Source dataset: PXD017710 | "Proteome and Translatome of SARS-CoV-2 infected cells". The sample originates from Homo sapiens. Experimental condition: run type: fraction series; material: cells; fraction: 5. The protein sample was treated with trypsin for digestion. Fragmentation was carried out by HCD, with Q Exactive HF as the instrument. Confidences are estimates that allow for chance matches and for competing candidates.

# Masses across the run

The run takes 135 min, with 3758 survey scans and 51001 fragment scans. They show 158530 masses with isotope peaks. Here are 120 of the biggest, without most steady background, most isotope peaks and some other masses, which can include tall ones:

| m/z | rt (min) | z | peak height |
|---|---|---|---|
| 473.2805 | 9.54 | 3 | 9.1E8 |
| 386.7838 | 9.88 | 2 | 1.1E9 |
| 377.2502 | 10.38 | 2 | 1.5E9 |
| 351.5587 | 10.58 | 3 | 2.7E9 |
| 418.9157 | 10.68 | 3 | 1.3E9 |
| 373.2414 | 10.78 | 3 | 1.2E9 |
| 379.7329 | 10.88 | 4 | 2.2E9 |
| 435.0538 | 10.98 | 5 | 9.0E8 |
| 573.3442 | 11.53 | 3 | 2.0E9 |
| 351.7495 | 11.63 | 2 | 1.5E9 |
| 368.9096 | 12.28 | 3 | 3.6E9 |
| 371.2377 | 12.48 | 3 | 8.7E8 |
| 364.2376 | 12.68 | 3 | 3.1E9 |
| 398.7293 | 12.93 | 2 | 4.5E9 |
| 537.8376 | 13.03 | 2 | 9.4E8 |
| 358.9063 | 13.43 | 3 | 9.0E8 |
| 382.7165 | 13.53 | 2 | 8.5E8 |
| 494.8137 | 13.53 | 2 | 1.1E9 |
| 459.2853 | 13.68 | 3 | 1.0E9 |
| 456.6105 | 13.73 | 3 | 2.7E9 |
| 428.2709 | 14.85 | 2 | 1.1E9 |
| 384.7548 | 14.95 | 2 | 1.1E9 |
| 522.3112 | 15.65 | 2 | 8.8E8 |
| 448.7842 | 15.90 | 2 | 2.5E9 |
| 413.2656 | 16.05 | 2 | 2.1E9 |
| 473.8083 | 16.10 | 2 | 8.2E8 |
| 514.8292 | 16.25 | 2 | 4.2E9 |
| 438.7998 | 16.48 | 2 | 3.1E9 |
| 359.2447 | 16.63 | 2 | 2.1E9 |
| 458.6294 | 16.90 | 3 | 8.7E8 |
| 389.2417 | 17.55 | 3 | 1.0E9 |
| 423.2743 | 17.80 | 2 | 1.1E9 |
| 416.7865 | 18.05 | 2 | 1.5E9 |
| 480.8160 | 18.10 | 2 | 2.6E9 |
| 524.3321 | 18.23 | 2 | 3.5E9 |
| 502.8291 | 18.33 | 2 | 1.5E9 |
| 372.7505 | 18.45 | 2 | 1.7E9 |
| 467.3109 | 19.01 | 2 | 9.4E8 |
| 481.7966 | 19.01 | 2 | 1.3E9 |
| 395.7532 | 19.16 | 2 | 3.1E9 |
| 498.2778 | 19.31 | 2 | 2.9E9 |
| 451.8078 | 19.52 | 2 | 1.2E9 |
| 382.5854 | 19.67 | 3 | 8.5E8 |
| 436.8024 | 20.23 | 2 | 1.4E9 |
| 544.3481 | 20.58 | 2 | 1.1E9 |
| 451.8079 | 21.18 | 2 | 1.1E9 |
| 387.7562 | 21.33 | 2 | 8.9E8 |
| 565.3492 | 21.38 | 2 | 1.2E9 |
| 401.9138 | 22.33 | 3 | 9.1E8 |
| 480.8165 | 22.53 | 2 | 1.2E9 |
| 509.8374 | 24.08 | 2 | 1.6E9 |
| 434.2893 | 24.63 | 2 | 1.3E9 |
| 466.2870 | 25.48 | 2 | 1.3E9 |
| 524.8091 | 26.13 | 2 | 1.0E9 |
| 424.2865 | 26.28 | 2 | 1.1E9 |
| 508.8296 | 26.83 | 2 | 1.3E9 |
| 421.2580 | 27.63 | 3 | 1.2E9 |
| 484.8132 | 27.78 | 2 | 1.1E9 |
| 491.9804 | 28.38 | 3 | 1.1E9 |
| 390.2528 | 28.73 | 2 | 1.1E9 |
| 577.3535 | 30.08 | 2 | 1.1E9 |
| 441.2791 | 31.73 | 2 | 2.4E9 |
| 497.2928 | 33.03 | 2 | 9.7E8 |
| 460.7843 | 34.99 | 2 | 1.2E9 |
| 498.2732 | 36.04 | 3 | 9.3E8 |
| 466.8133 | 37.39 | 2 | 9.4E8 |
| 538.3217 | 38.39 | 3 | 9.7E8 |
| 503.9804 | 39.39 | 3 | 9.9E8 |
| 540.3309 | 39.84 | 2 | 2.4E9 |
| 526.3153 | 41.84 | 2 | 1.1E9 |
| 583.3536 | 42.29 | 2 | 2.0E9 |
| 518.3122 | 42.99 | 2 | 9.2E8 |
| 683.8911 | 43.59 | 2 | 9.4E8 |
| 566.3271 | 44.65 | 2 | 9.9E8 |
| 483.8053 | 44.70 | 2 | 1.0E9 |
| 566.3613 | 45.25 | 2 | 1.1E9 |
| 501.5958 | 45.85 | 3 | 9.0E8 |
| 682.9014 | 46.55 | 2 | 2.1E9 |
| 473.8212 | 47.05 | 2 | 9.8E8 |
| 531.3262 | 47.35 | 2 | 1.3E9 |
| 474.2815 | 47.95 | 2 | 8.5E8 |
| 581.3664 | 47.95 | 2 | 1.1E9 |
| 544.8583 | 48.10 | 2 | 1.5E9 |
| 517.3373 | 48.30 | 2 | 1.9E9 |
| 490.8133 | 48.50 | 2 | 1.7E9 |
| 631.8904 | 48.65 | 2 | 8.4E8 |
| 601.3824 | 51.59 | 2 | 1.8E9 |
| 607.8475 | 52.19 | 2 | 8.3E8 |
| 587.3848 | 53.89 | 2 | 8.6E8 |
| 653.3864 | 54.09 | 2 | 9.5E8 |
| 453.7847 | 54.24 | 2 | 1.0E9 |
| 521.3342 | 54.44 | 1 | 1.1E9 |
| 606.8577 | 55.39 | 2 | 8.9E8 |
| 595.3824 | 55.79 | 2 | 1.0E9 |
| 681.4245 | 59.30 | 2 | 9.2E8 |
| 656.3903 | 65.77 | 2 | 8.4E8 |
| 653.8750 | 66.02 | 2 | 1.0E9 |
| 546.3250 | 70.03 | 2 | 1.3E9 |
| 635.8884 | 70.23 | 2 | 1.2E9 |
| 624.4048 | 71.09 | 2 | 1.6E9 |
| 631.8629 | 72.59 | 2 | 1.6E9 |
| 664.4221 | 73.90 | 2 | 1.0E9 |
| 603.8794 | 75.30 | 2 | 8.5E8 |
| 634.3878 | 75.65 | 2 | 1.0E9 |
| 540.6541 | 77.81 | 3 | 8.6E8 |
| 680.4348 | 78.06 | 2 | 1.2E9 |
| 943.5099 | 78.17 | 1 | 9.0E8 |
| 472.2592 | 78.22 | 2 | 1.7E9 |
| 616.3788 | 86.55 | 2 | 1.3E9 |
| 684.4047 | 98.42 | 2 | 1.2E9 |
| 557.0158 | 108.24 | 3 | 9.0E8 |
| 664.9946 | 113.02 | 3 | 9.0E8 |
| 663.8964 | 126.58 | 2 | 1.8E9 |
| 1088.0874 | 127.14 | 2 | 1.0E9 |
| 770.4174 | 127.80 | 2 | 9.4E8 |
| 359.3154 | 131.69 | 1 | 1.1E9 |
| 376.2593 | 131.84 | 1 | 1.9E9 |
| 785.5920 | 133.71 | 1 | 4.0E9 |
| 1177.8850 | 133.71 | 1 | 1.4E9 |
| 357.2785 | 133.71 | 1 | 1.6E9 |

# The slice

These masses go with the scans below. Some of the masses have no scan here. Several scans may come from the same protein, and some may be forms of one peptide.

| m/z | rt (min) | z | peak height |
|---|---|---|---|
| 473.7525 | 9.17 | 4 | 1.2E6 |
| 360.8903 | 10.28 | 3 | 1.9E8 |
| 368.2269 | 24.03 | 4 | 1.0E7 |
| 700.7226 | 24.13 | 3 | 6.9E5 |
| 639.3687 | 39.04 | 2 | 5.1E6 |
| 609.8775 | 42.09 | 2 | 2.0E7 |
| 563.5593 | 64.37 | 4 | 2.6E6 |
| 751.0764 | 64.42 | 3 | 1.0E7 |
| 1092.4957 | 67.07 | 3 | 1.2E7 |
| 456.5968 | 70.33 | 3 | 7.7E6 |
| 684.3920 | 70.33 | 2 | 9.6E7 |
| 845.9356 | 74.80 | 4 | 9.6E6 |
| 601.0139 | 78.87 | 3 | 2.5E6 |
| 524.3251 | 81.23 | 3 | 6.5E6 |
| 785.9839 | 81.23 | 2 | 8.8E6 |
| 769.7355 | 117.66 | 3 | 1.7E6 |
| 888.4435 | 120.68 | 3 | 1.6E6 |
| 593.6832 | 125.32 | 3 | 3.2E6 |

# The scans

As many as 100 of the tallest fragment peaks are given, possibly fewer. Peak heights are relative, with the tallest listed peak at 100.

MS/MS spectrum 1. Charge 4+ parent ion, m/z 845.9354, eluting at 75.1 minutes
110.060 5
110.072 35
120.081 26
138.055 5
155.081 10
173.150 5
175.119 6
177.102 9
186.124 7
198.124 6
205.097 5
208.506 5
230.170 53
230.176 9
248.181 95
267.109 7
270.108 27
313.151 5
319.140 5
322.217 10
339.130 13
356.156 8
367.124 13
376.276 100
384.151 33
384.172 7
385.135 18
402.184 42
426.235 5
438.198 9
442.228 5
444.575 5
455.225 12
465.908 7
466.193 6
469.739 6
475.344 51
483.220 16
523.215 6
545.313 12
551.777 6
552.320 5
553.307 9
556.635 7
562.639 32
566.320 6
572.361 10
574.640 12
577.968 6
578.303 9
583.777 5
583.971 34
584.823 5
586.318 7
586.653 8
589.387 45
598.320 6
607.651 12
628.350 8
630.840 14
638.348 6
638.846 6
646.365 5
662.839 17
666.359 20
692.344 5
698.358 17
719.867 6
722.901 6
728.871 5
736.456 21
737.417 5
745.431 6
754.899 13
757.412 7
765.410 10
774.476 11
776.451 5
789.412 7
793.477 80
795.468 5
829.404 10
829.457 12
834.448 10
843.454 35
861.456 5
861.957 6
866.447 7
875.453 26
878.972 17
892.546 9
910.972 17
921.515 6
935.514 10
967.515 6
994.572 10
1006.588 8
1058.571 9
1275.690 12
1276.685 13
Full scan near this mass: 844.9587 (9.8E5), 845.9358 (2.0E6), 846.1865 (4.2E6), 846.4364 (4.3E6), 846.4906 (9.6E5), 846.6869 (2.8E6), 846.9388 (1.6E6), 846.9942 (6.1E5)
Fragment annotation: none made
Peptide call: no reliable match

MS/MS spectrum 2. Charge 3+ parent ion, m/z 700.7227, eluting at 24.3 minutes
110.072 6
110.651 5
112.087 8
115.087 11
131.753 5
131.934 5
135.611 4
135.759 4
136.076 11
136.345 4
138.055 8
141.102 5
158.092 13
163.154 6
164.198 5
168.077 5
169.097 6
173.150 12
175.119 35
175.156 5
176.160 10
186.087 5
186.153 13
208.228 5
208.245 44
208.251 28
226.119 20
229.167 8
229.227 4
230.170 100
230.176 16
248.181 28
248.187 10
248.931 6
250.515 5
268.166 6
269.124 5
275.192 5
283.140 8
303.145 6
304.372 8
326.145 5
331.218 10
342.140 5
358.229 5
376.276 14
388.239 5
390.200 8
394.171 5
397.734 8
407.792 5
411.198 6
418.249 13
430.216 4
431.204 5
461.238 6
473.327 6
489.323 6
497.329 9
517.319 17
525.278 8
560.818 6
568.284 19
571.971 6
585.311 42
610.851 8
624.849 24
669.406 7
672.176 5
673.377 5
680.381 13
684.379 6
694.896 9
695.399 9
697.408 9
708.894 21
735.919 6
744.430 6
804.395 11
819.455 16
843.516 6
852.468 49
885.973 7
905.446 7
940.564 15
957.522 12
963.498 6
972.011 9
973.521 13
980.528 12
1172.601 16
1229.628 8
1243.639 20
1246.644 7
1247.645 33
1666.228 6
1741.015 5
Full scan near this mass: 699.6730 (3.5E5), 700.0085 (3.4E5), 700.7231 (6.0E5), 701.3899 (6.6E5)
Fragment annotation: 175.119 y1, 585.311 y5, 684.379 y6, 852.468 y8, 980.528 y9, 331.218 b1, 418.249 b2, 517.319 b3, 680.381 b4, 560.818 b7(2+), 624.849 b8(2+), 673.377 b9(2+), 708.894 b10(2+), 158.092 y1-NH3, 568.284 y5-NH3, 963.498 y9-NH3, 489.323 a3, 268.166 internal-PAV, 283.140 internal-PQG, 411.198 internal-PQGQ, 112.087 immonium R-NH3, 136.076 immonium Y, 230.170 tag ion
Peptide call: (+229.16)-TSVYR(+28.03)QQQPAVPQGQR, 0.30
Source protein: Mediator of RNA polymerase II transcription subunit 12 (MED12, Q93074), if the peptide is right

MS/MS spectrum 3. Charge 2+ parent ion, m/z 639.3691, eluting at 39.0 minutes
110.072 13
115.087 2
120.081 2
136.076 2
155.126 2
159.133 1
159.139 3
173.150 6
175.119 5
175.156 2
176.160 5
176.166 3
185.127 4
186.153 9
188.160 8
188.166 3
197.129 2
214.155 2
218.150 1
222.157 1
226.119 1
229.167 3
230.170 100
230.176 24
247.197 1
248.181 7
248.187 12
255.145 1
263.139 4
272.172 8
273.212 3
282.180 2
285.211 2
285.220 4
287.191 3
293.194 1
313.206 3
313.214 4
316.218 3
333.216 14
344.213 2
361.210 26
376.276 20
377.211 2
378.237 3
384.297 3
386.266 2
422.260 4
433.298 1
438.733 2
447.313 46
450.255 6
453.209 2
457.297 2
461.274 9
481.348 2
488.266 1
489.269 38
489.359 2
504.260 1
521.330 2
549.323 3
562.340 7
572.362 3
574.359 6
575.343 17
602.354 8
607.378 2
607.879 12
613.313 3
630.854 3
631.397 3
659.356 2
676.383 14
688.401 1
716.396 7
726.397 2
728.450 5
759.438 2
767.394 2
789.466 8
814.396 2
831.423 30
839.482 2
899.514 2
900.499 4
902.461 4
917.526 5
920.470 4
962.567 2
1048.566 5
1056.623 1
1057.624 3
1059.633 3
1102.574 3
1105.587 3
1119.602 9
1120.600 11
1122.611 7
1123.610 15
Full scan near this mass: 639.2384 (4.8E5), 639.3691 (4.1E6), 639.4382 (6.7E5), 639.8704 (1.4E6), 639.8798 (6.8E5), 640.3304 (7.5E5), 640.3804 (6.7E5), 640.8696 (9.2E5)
Fragment annotation: 376.276 y1, 447.313 y2, 562.340 y3, 676.383 y4, 789.466 y5, 917.526 y6, 361.210 b1, 489.269 b2, 602.354 b3, 716.396 b4, 831.423 b5, 902.461 b6, 659.356 y4-NH3, 899.514 y6-H2O, 900.499 y6-NH3, 814.396 b5-NH3, 333.216 a1, 461.274 a2, 574.359 a3, 688.401 a4, 630.854 prec-NH3(2+), 230.170 tag ion
Peptide call: (+229.16)-MQINDAK(+229.16), 0.99
Source protein: U3 small nucleolar ribonucleoprotein protein MPP10 (MPHOSPH10, O00566)

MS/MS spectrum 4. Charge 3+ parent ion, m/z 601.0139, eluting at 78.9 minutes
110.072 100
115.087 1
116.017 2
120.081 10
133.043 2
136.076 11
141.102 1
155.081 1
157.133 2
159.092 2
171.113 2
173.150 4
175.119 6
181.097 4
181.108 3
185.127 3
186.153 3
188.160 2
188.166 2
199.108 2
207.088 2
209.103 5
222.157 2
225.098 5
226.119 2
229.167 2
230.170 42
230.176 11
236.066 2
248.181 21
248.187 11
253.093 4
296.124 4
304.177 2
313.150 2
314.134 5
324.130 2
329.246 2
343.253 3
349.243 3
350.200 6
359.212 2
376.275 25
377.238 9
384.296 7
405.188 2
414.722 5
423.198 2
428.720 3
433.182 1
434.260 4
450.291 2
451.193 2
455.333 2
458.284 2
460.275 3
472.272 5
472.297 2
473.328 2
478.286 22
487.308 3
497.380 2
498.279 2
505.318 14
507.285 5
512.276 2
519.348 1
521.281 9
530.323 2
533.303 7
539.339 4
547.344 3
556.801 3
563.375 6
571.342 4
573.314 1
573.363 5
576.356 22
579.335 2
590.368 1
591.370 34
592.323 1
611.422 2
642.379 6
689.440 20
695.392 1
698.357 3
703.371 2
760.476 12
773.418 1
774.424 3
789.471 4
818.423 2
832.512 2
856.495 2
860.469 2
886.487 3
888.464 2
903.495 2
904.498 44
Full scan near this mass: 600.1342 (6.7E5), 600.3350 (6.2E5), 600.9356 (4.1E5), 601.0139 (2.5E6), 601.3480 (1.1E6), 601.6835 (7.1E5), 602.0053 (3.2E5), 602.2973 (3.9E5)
Fragment annotation: 376.275 y1, 505.318 y2, 576.356 y3, 689.440 y4, 760.476 y5, 377.238 b1, 478.286 b2, 591.370 b3, 789.471 b5, 904.498 b6, 521.281 b7(2+), 556.801 b8(2+), 487.308 y2-H2O, 460.275 b2-H2O, 573.363 b3-H2O, 886.487 b6-H2O, 512.276 b7-H2O(2+), 349.243 a1, 450.291 a2, 563.375 a3, 157.133 internal-AL-CO, 171.113 internal-PT-CO, 181.097 internal-PT-H2O, 181.108 internal-HA-CO, 185.127 internal-AL, 199.108 internal-PT, 209.103 internal-HA, 225.098 internal-DH-CO, 253.093 internal-DH, 296.124 internal-PTD-H2O, 314.134 internal-PTD, 324.130 internal-DHA, 451.193 internal-PTDH, 110.072 immonium H, 120.081 immonium F, 230.170 tag ion
Peptide call: (+229.16)-FTLPTDHALAEK(+229.16), 0.99
Source protein: Metalloreductase STEAP3 (STEAP3, Q658P3)

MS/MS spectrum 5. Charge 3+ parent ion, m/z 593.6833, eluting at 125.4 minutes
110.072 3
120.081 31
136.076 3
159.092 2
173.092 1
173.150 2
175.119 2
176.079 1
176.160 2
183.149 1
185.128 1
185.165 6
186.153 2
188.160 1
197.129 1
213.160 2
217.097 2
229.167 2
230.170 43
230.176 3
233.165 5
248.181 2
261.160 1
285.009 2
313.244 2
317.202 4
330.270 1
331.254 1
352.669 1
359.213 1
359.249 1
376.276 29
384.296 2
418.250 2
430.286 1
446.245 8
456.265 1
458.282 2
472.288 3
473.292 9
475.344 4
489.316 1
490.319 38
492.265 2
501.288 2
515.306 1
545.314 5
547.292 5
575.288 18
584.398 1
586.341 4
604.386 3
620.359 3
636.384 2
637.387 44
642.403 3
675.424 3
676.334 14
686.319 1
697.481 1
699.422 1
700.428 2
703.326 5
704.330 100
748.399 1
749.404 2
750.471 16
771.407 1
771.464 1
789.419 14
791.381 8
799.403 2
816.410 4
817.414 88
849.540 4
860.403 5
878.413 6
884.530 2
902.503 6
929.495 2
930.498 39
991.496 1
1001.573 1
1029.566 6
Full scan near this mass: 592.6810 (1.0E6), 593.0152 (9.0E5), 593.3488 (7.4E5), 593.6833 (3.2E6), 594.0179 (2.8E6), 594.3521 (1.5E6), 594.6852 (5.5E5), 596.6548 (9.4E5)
Fragment annotation: 376.276 y1, 490.319 y2, 637.387 y3, 750.471 y4, 849.540 y5, 317.202 b1, 446.245 b2, 575.288 b3, 704.330 b4, 817.414 b5, 930.498 b6, 1029.566 b7, 359.249 y1-NH3, 473.292 y2-NH3, 620.359 y3-NH3, 686.319 b4-H2O, 799.403 b5-H2O, 418.250 a2, 547.292 a3, 676.334 a4, 789.419 a5, 902.503 a6, 1001.573 a7, 185.165 internal-LV-CO, 213.160 internal-LV, 233.165 internal-IF-CO, 261.160 internal-IF, 120.081 immonium F, 230.170 tag ion
Peptide call: (+229.16)-SEEELLVIFNK(+229.16), 0.99
Source protein: Cell growth-regulating nucleolar protein (LYAR, Q9NX58)
Probably co-isolated: (+229.16)-SLDMDSIIAEVK(+229.16), charge 3, m/z 593.67; its peaks: 430.286 b2, 475.344 y2, 545.314 b3, 604.386 y3, 675.424 y4, 791.381 b5, 878.413 b6, 991.496 b7

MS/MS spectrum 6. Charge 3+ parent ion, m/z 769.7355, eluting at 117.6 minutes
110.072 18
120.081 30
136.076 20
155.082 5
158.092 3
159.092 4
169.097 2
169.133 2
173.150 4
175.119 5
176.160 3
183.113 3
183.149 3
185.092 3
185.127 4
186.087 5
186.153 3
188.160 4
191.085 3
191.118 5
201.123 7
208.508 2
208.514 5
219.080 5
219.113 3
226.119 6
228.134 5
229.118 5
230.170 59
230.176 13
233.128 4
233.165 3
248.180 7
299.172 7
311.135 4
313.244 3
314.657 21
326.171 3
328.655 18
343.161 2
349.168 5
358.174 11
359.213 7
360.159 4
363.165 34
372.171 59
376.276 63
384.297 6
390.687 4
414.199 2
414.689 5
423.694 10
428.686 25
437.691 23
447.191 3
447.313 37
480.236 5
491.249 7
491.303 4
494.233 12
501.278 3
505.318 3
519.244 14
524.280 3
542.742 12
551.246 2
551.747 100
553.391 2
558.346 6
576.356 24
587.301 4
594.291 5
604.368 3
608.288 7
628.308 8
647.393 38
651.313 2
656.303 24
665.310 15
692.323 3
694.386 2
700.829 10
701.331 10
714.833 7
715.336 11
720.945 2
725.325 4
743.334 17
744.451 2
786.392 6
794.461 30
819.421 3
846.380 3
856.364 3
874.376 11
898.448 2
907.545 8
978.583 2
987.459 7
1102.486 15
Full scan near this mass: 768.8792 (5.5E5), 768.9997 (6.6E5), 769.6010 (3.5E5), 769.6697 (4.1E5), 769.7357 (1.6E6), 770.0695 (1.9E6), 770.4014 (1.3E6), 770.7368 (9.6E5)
Fragment annotation: 376.276 y1, 447.313 y2, 576.356 y3, 647.393 y4, 794.461 y5, 907.545 y6, 978.583 y7, 359.213 b1, 519.244 b2, 656.303 b3, 328.655 b3(2+), 743.334 b4, 372.171 b4(2+), 874.376 b5, 437.691 b5(2+), 987.459 b6, 494.233 b6(2+), 1102.486 b7, 551.747 b7(2+), 608.288 b8(2+), 665.310 b9(2+), 700.829 b10(2+), 558.346 y3-H2O, 725.325 b4-H2O, 363.165 b4-H2O(2+), 856.364 b5-H2O, 428.686 b5-H2O(2+), 542.742 b7-H2O(2+), 491.249 a2, 628.308 a3, 715.336 a4, 846.380 a5, 158.092 internal-NA-CO, 185.127 internal-AL, 186.087 internal-NA, 191.085 internal-SM-CO, 191.118 internal-FA-CO, 201.123 internal-LD-CO, 219.080 internal-SM, 219.113 internal-FA, 228.134 internal-IN, 229.118 internal-LD, 299.172 internal-INA, 343.161 internal-DIN, 360.159 internal-MLD, 414.199 internal-DINA, 447.191 internal-SMLD, 110.072 immonium H, 120.081 immonium F, 230.170 tag ion, 701.331 b10(2+) 13C
Peptide call: (+229.16)-EC(+57.02)HSMLDINALFAEAK(+229.16), 0.99
Source protein: Biogenesis of lysosome-related organelles complex 1 subunit 6 (BLOC1S6, Q9UL45)

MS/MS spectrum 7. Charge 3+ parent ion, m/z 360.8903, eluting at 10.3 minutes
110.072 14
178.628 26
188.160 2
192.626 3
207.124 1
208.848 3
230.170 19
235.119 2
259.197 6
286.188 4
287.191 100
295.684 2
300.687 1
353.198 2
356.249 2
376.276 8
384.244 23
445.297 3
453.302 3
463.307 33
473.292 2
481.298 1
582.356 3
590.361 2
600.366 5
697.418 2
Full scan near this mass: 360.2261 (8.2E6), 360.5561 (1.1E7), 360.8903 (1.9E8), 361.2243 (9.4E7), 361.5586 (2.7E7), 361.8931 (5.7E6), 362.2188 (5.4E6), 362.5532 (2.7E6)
Fragment annotation: 376.276 y1, 463.307 y2, 600.366 y3, 300.687 y3(2+), 697.418 y4, 445.297 y2-H2O, 582.356 y3-H2O, 110.072 immonium H, 230.170 tag ion
Peptide call: RGLGPHSK(+229.16), 0.90
Source protein: Fibronectin type III domain-containing protein 1 (FNDC1, Q4ZHG4)

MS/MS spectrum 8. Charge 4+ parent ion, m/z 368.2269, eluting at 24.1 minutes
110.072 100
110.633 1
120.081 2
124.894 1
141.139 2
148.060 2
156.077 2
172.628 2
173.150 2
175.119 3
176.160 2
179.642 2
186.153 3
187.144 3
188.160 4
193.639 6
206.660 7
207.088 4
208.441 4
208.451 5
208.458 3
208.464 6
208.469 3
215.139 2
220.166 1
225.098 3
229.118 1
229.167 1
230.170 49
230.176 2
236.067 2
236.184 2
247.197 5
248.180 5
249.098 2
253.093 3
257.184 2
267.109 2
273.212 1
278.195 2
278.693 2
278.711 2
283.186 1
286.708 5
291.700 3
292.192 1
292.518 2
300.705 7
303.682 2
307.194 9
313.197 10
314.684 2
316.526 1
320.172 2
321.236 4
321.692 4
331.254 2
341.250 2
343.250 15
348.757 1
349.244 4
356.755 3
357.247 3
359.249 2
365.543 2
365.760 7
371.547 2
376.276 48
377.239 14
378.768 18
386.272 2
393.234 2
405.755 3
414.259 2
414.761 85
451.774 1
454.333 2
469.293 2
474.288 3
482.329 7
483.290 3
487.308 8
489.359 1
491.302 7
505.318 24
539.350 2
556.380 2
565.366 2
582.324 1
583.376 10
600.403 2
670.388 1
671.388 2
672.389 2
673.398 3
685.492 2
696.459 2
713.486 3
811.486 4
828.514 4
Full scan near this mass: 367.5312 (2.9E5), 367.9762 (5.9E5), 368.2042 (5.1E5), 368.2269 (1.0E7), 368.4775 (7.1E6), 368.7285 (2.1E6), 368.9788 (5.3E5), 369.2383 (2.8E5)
Fragment annotation: 376.276 y1, 505.318 y2, 321.692 y3(2+), 386.272 b1, 193.639 b1(2+), 600.403 b3, 300.705 b3(2+), 713.486 b4, 357.247 b4(2+), 828.514 b5, 414.761 b5(2+), 483.290 b6(2+), 365.543 b7(3+), 359.249 y1-NH3, 487.308 y2-H2O, 482.329 b2-NH3, 583.376 b3-NH3, 291.700 b3-H2O(2+), 292.192 b3-NH3(2+), 696.459 b4-NH3, 811.486 b5-NH3, 405.755 b5-H2O(2+), 474.288 b6-H2O(2+), 685.492 a4, 187.144 internal-LT-CO, 215.139 internal-LT, 225.098 internal-DH-CO, 229.118 internal-LD, 249.098 internal-HE-H2O, 253.093 internal-DH, 267.109 internal-HE, 110.072 immonium H, 230.170 tag ion
Peptide call: (+229.16)-RLTLDHEK(+229.16), 0.99
Source protein: U3 small nucleolar ribonucleoprotein protein MPP10 (MPHOSPH10, O00566)

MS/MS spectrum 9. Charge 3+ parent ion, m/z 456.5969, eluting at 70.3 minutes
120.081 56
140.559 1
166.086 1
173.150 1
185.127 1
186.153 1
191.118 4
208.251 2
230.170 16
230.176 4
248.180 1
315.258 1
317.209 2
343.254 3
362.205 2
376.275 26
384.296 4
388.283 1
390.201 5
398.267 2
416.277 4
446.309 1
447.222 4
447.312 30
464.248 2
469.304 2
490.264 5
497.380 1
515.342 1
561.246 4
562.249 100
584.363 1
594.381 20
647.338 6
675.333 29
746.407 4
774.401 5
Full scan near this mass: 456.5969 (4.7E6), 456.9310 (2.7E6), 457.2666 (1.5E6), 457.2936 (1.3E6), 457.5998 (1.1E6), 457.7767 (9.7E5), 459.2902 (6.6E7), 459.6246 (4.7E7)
Fragment annotation: 376.275 y1, 447.312 y2, 594.381 y3, 390.201 b1, 447.222 b2, 562.249 b3, 675.333 b4, 774.401 b5, 362.205 a1, 647.338 a4, 746.407 a5, 120.081 immonium F, 230.170 tag ion
Peptide call: (+229.16)-C(+57.02)GDLVFAK(+229.16), 0.99
Source protein: Hepatoma-derived growth factor (HDGF, P51858)

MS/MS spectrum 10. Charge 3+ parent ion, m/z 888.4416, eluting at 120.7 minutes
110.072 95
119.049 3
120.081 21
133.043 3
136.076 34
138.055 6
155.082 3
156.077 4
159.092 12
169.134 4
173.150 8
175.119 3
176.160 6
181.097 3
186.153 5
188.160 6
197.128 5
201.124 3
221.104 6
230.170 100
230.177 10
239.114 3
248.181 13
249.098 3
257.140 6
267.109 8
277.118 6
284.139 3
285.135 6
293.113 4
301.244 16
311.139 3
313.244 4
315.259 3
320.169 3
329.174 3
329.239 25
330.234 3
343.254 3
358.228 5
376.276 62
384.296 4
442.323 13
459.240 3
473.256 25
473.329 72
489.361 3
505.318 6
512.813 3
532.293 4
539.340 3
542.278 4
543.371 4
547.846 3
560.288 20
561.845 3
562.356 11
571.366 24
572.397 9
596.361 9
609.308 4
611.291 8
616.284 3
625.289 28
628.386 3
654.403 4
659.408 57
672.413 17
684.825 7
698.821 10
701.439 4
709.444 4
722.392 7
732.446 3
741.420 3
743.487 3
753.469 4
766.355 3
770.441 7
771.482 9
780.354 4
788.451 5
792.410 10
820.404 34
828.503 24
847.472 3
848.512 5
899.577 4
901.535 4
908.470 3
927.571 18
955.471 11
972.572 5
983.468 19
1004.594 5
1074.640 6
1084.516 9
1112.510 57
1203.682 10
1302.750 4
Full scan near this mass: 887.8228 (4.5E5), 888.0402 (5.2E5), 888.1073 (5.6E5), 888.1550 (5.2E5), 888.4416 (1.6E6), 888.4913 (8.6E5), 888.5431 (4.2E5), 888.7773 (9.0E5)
Fragment annotation: 376.276 y1, 562.356 y2, 659.408 y3, 788.451 y4, 901.535 y5, 972.572 y6, 358.228 b1, 473.256 b2, 560.288 b3, 820.404 b5, 983.468 b6, 1112.510 b7, 625.289 b8(2+), 698.821 b9(2+), 780.354 b10(2+), 770.441 y4-H2O, 542.278 b3-H2O, 616.284 b8-H2O(2+), 330.234 a1, 532.293 a3, 792.410 a5, 955.471 a6, 1084.516 a7, 239.114 internal-EH-CO, 249.098 internal-EH-H2O, 257.140 internal-HF-CO, 267.109 internal-EH, 284.139 internal-PW, 285.135 internal-HF, 293.113 internal-YE, 311.139 internal-FY, 110.072 immonium H, 120.081 immonium F, 136.076 immonium Y, 159.092 immonium W, 230.170 tag ion
Peptide call: (+229.16)-QDSPYYEHFYMALEPWK(+229.16) picked at isotope +1, 0.99
Source protein: Protein O-glucosyltransferase 3 (POGLUT3, Q7Z4H8)

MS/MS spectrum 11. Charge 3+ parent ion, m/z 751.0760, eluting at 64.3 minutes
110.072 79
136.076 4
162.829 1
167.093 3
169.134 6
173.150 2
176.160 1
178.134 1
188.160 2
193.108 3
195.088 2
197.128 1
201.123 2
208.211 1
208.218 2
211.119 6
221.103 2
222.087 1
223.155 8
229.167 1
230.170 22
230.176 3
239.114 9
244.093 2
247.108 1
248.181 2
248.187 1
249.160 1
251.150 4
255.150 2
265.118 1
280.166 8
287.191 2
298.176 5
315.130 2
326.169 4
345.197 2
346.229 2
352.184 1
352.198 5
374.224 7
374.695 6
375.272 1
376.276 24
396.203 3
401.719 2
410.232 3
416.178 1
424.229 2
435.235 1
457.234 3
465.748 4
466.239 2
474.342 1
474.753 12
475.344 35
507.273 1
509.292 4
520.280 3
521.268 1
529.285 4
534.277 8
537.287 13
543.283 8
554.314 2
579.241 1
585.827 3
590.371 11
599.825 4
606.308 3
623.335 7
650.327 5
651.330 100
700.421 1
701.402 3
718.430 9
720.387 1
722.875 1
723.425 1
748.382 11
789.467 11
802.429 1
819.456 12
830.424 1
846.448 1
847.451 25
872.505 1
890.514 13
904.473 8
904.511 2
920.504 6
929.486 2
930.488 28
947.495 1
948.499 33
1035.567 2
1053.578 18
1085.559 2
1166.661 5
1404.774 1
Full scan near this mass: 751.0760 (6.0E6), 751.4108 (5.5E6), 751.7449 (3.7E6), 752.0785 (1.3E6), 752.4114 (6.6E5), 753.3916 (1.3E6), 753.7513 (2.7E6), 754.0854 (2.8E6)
Fragment annotation: 376.276 y1, 475.344 y2, 590.371 y3, 718.430 y4, 789.467 y5, 890.514 y6, 1053.578 y7, 1166.661 y8, 1404.774 y10, 287.191 b1, 374.224 b2, 537.287 b3, 651.330 b4, 748.382 b5, 847.451 b6, 948.499 b7, 1085.559 b8, 543.283 b8(2+), 599.825 b9(2+), 700.421 y4-H2O, 701.402 y4-NH3, 872.505 y6-H2O, 1035.567 y7-H2O, 830.424 b6-NH3, 930.488 b7-H2O, 534.277 b8-H2O(2+), 722.875 b11-H2O(2+), 346.229 a2, 509.292 a3, 623.335 a4, 720.387 a5, 819.456 a6, 920.504 a7, 169.134 internal-PV-CO, 197.128 internal-PV, 201.123 internal-VT, 211.119 internal-TH-CO, 221.103 internal-TH-H2O, 223.155 internal-HI-CO, 239.114 internal-TH, 244.093 internal-QD, 247.108 internal-YT-H2O, 251.150 internal-HI, 265.118 internal-YT, 280.166 internal-PVT-H2O, 298.176 internal-PVT, 315.130 internal-AQD, 352.198 internal-THI, 416.178 internal-TAQD, 435.235 internal-PVTH, 110.072 immonium H, 136.076 immonium Y, 230.170 tag ion
Peptide call: (+229.16)-GSYNPVTHIYTAQDVK(+229.16), 0.99
Source protein: Beta-hexosaminidase subunit alpha (HEXA, P06865)

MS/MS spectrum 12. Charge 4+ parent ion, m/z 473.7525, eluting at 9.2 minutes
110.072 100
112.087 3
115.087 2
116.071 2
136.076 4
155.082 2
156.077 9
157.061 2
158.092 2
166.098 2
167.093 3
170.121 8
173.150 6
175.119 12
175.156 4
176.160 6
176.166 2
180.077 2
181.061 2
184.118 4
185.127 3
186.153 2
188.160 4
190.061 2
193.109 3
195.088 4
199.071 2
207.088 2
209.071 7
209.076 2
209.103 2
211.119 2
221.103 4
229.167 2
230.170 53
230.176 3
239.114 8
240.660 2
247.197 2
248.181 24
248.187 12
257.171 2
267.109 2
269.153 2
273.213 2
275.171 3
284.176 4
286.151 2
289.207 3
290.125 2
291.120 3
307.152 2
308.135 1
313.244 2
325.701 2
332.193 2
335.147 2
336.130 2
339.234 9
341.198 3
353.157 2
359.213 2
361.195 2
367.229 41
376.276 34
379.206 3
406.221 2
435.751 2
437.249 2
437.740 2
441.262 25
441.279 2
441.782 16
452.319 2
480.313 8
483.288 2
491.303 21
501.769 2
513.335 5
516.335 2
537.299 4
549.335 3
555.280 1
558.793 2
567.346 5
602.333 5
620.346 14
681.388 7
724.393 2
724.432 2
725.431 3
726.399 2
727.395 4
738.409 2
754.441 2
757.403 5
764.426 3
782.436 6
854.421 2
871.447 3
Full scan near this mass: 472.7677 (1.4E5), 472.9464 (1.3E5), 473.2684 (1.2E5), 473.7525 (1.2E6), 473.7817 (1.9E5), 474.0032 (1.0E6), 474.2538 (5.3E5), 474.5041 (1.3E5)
Fragment annotation: none made
Peptide call: no reliable match

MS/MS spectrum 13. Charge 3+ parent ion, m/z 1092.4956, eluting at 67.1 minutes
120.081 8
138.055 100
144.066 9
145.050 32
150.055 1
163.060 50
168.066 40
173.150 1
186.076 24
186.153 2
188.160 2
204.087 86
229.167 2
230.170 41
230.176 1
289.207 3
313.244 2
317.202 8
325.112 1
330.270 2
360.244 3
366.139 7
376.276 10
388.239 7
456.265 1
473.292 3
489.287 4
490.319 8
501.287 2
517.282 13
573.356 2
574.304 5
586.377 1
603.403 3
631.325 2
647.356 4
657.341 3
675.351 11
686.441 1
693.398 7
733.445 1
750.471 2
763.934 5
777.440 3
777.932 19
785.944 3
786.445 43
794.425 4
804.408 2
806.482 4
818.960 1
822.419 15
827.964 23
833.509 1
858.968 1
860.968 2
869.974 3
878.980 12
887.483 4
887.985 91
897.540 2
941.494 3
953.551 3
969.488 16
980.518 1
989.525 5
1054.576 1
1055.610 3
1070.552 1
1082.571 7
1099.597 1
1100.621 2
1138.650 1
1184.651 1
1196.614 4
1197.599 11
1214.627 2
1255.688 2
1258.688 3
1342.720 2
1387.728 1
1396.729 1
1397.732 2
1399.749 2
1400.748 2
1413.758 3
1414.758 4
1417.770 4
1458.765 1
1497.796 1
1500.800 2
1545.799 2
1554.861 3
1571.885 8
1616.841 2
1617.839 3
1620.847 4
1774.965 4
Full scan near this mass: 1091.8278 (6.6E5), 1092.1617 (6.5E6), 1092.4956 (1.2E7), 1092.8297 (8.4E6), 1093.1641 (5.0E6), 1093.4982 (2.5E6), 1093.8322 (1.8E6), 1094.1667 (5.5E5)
Fragment annotation: 376.276 y1, 490.319 y2, 603.403 y3, 750.471 y4, 897.540 y5, 1055.610 y7, 1184.651 y8, 1255.688 y9, 317.202 b1, 388.239 b2, 517.282 b3, 574.304 b4, 675.351 b5, 822.419 b6, 969.488 b7, 1082.571 b8, 1196.614 b9, 473.292 y2-NH3, 586.377 y3-NH3, 733.445 y4-NH3, 657.341 b5-H2O, 804.408 b6-H2O, 289.207 a1, 360.244 a2, 489.287 a3, 647.356 a5, 794.425 a6, 941.494 a7, 1054.576 a8, 138.055 oxonium HexNAc fragment, 144.066 oxonium HexNAc fragment, 168.066 oxonium HexNAc-2H2O, 186.076 oxonium HexNAc-H2O, 204.087 oxonium HexNAc, 366.139 oxonium HexHexNAc, 786.445 Y0(2+), 887.985 Y1(2+), 989.525 Y2(2+), 1070.552 Y3(2+), 1571.885 Y0, 1774.965 Y1, 120.081 immonium F, 230.170 tag ion
Peptide call: (+229.16)-SAEGTFFIN(+1702.58)K(+229.16) picked at isotope +1, 0.90
Source protein: Beta-hexosaminidase subunit alpha (HEXA, P06865)

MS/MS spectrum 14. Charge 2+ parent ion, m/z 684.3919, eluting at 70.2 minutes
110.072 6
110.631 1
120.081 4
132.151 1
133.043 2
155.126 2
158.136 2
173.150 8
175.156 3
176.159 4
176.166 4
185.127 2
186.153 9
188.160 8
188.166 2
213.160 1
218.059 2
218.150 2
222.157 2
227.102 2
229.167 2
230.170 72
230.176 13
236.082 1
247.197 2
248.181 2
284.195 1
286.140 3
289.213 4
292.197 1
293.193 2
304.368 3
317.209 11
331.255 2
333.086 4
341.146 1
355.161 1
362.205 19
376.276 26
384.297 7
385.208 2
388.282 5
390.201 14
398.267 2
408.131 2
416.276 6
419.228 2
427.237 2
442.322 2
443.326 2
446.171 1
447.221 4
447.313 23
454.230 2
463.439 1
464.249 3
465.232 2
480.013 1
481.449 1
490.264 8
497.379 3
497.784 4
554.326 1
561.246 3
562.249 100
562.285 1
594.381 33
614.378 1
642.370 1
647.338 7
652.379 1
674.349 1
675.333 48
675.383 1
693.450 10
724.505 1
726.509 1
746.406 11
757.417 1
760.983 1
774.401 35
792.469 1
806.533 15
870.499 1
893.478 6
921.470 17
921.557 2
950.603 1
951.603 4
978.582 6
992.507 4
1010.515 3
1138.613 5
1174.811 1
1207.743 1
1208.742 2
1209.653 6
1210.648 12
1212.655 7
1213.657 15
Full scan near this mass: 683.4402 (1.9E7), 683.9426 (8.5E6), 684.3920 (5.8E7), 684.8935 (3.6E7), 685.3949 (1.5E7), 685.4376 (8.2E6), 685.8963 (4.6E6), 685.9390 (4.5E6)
The same neutral mass as scan 9, in a different charge state and at about the same time. The peaks in common include that scan's b1, b2, b3, b4, b5, y1, y2 and y3.
Fragment annotation: 376.276 y1, 447.313 y2, 594.381 y3, 693.450 y4, 806.533 y5, 921.557 y6, 978.582 y7, 390.201 b1, 447.221 b2, 562.249 b3, 675.333 b4, 774.401 b5, 921.470 b6, 992.507 b7, 362.205 a1, 419.228 a2, 647.338 a4, 746.406 a5, 893.478 a6, 675.383 prec-H2O(2+), 213.160 internal-LV, 286.140 internal-GDL, 385.208 internal-GDLV, 120.081 immonium F, 133.043 immonium C(cam), 230.170 tag ion
Peptide call: (+229.16)-C(+57.02)GDLVFAK(+229.16), 0.99
Source protein: Hepatoma-derived growth factor (HDGF, P51858)

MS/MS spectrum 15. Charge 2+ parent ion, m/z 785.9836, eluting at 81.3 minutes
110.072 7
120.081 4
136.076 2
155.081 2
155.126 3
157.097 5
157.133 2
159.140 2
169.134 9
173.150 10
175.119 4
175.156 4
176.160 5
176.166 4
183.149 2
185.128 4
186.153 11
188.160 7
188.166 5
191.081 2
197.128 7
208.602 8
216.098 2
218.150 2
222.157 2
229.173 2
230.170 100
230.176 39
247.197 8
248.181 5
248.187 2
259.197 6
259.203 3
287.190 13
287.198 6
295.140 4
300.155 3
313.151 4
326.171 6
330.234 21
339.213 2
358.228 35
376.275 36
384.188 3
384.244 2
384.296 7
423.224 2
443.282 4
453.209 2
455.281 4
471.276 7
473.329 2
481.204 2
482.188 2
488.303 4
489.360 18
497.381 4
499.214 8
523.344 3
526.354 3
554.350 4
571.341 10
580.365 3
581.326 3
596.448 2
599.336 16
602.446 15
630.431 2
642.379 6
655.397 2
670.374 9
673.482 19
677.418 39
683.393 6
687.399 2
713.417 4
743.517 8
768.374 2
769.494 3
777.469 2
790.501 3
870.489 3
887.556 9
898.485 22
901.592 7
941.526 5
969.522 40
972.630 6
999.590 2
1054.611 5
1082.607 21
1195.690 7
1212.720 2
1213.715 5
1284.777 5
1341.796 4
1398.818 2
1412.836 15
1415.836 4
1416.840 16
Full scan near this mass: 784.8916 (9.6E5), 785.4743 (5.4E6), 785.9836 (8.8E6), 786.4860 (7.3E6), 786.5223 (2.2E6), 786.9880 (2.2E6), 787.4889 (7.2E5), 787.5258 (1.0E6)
Fragment annotation: 376.275 y1, 523.344 y2, 580.365 y3, 677.418 y4, 790.501 y5, 887.556 y6, 1212.720 y9, 358.228 b1, 455.281 b2, 554.350 b3, 683.393 b4, 1195.690 y9-NH3, 330.234 a1, 526.354 a3, 655.397 a4, 326.171 internal-PVE, 423.224 internal-PVEP, 120.081 immonium F, 230.170 tag ion, 1213.715 y9 13C
Peptide call: (+229.16)-QPVEPLPGFK(+229.16) picked at isotope +1, 0.90
Source protein: Translation factor GUF1, mitochondrial (GUF1, Q8N442)

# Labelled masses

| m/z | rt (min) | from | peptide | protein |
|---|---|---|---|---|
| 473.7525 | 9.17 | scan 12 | unassigned | - |
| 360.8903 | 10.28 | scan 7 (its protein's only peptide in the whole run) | RGLGPHSK(+229.16) | FNDC1 (rests on one peptide) |
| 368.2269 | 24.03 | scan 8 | (+229.16)-RLTLDHEK(+229.16) | MPHOSPH10 |
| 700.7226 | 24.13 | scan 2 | (+229.16)-TSVYR(+28.03)QQQPAVPQGQR (only a guess) | MED12, if the peptide is right |
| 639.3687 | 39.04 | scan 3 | (+229.16)-MQINDAK(+229.16) | MPHOSPH10 |
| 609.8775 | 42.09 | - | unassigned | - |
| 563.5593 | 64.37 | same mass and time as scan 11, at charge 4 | (+229.16)-GSYNPVTHIYTAQDVK(+229.16) | HEXA |
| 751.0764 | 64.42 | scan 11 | (+229.16)-GSYNPVTHIYTAQDVK(+229.16) | HEXA |
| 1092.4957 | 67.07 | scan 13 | (+229.16)-SAEGTFFIN(+1702.58)K(+229.16) picked at isotope +1 | HEXA |
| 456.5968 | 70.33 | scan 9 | (+229.16)-C(+57.02)GDLVFAK(+229.16) | HDGF |
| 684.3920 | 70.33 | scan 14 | (+229.16)-C(+57.02)GDLVFAK(+229.16) | HDGF |
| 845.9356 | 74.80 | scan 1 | unassigned | - |
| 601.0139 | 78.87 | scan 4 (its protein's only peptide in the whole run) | (+229.16)-FTLPTDHALAEK(+229.16) | STEAP3 (rests on one peptide) |
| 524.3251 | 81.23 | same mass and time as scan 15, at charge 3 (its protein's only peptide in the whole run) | (+229.16)-QPVEPLPGFK(+229.16) picked at isotope +1 | GUF1 (rests on one peptide) |
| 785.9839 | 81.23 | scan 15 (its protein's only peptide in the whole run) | (+229.16)-QPVEPLPGFK(+229.16) picked at isotope +1 | GUF1 (rests on one peptide) |
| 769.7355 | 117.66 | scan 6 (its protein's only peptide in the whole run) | (+229.16)-EC(+57.02)HSMLDINALFAEAK(+229.16) | BLOC1S6 (rests on one peptide) |
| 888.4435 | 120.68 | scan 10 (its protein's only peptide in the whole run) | (+229.16)-QDSPYYEHFYMALEPWK(+229.16) picked at isotope +1 | POGLUT3 (rests on one peptide) |
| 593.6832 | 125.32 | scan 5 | (+229.16)-SEEELLVIFNK(+229.16) | LYAR |

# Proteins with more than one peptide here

- Scans 3 and 8: 2 peptides of U3 small nucleolar ribonucleoprotein protein MPP10 (MPHOSPH10, O00566). These scans cover residues 457-464 and 656-662 of its 681 residues.
- Scans 11 and 13: 2 peptides of Beta-hexosaminidase subunit alpha (HEXA, P06865). These scans cover residues 149-158 and 225-240 of its 529 residues.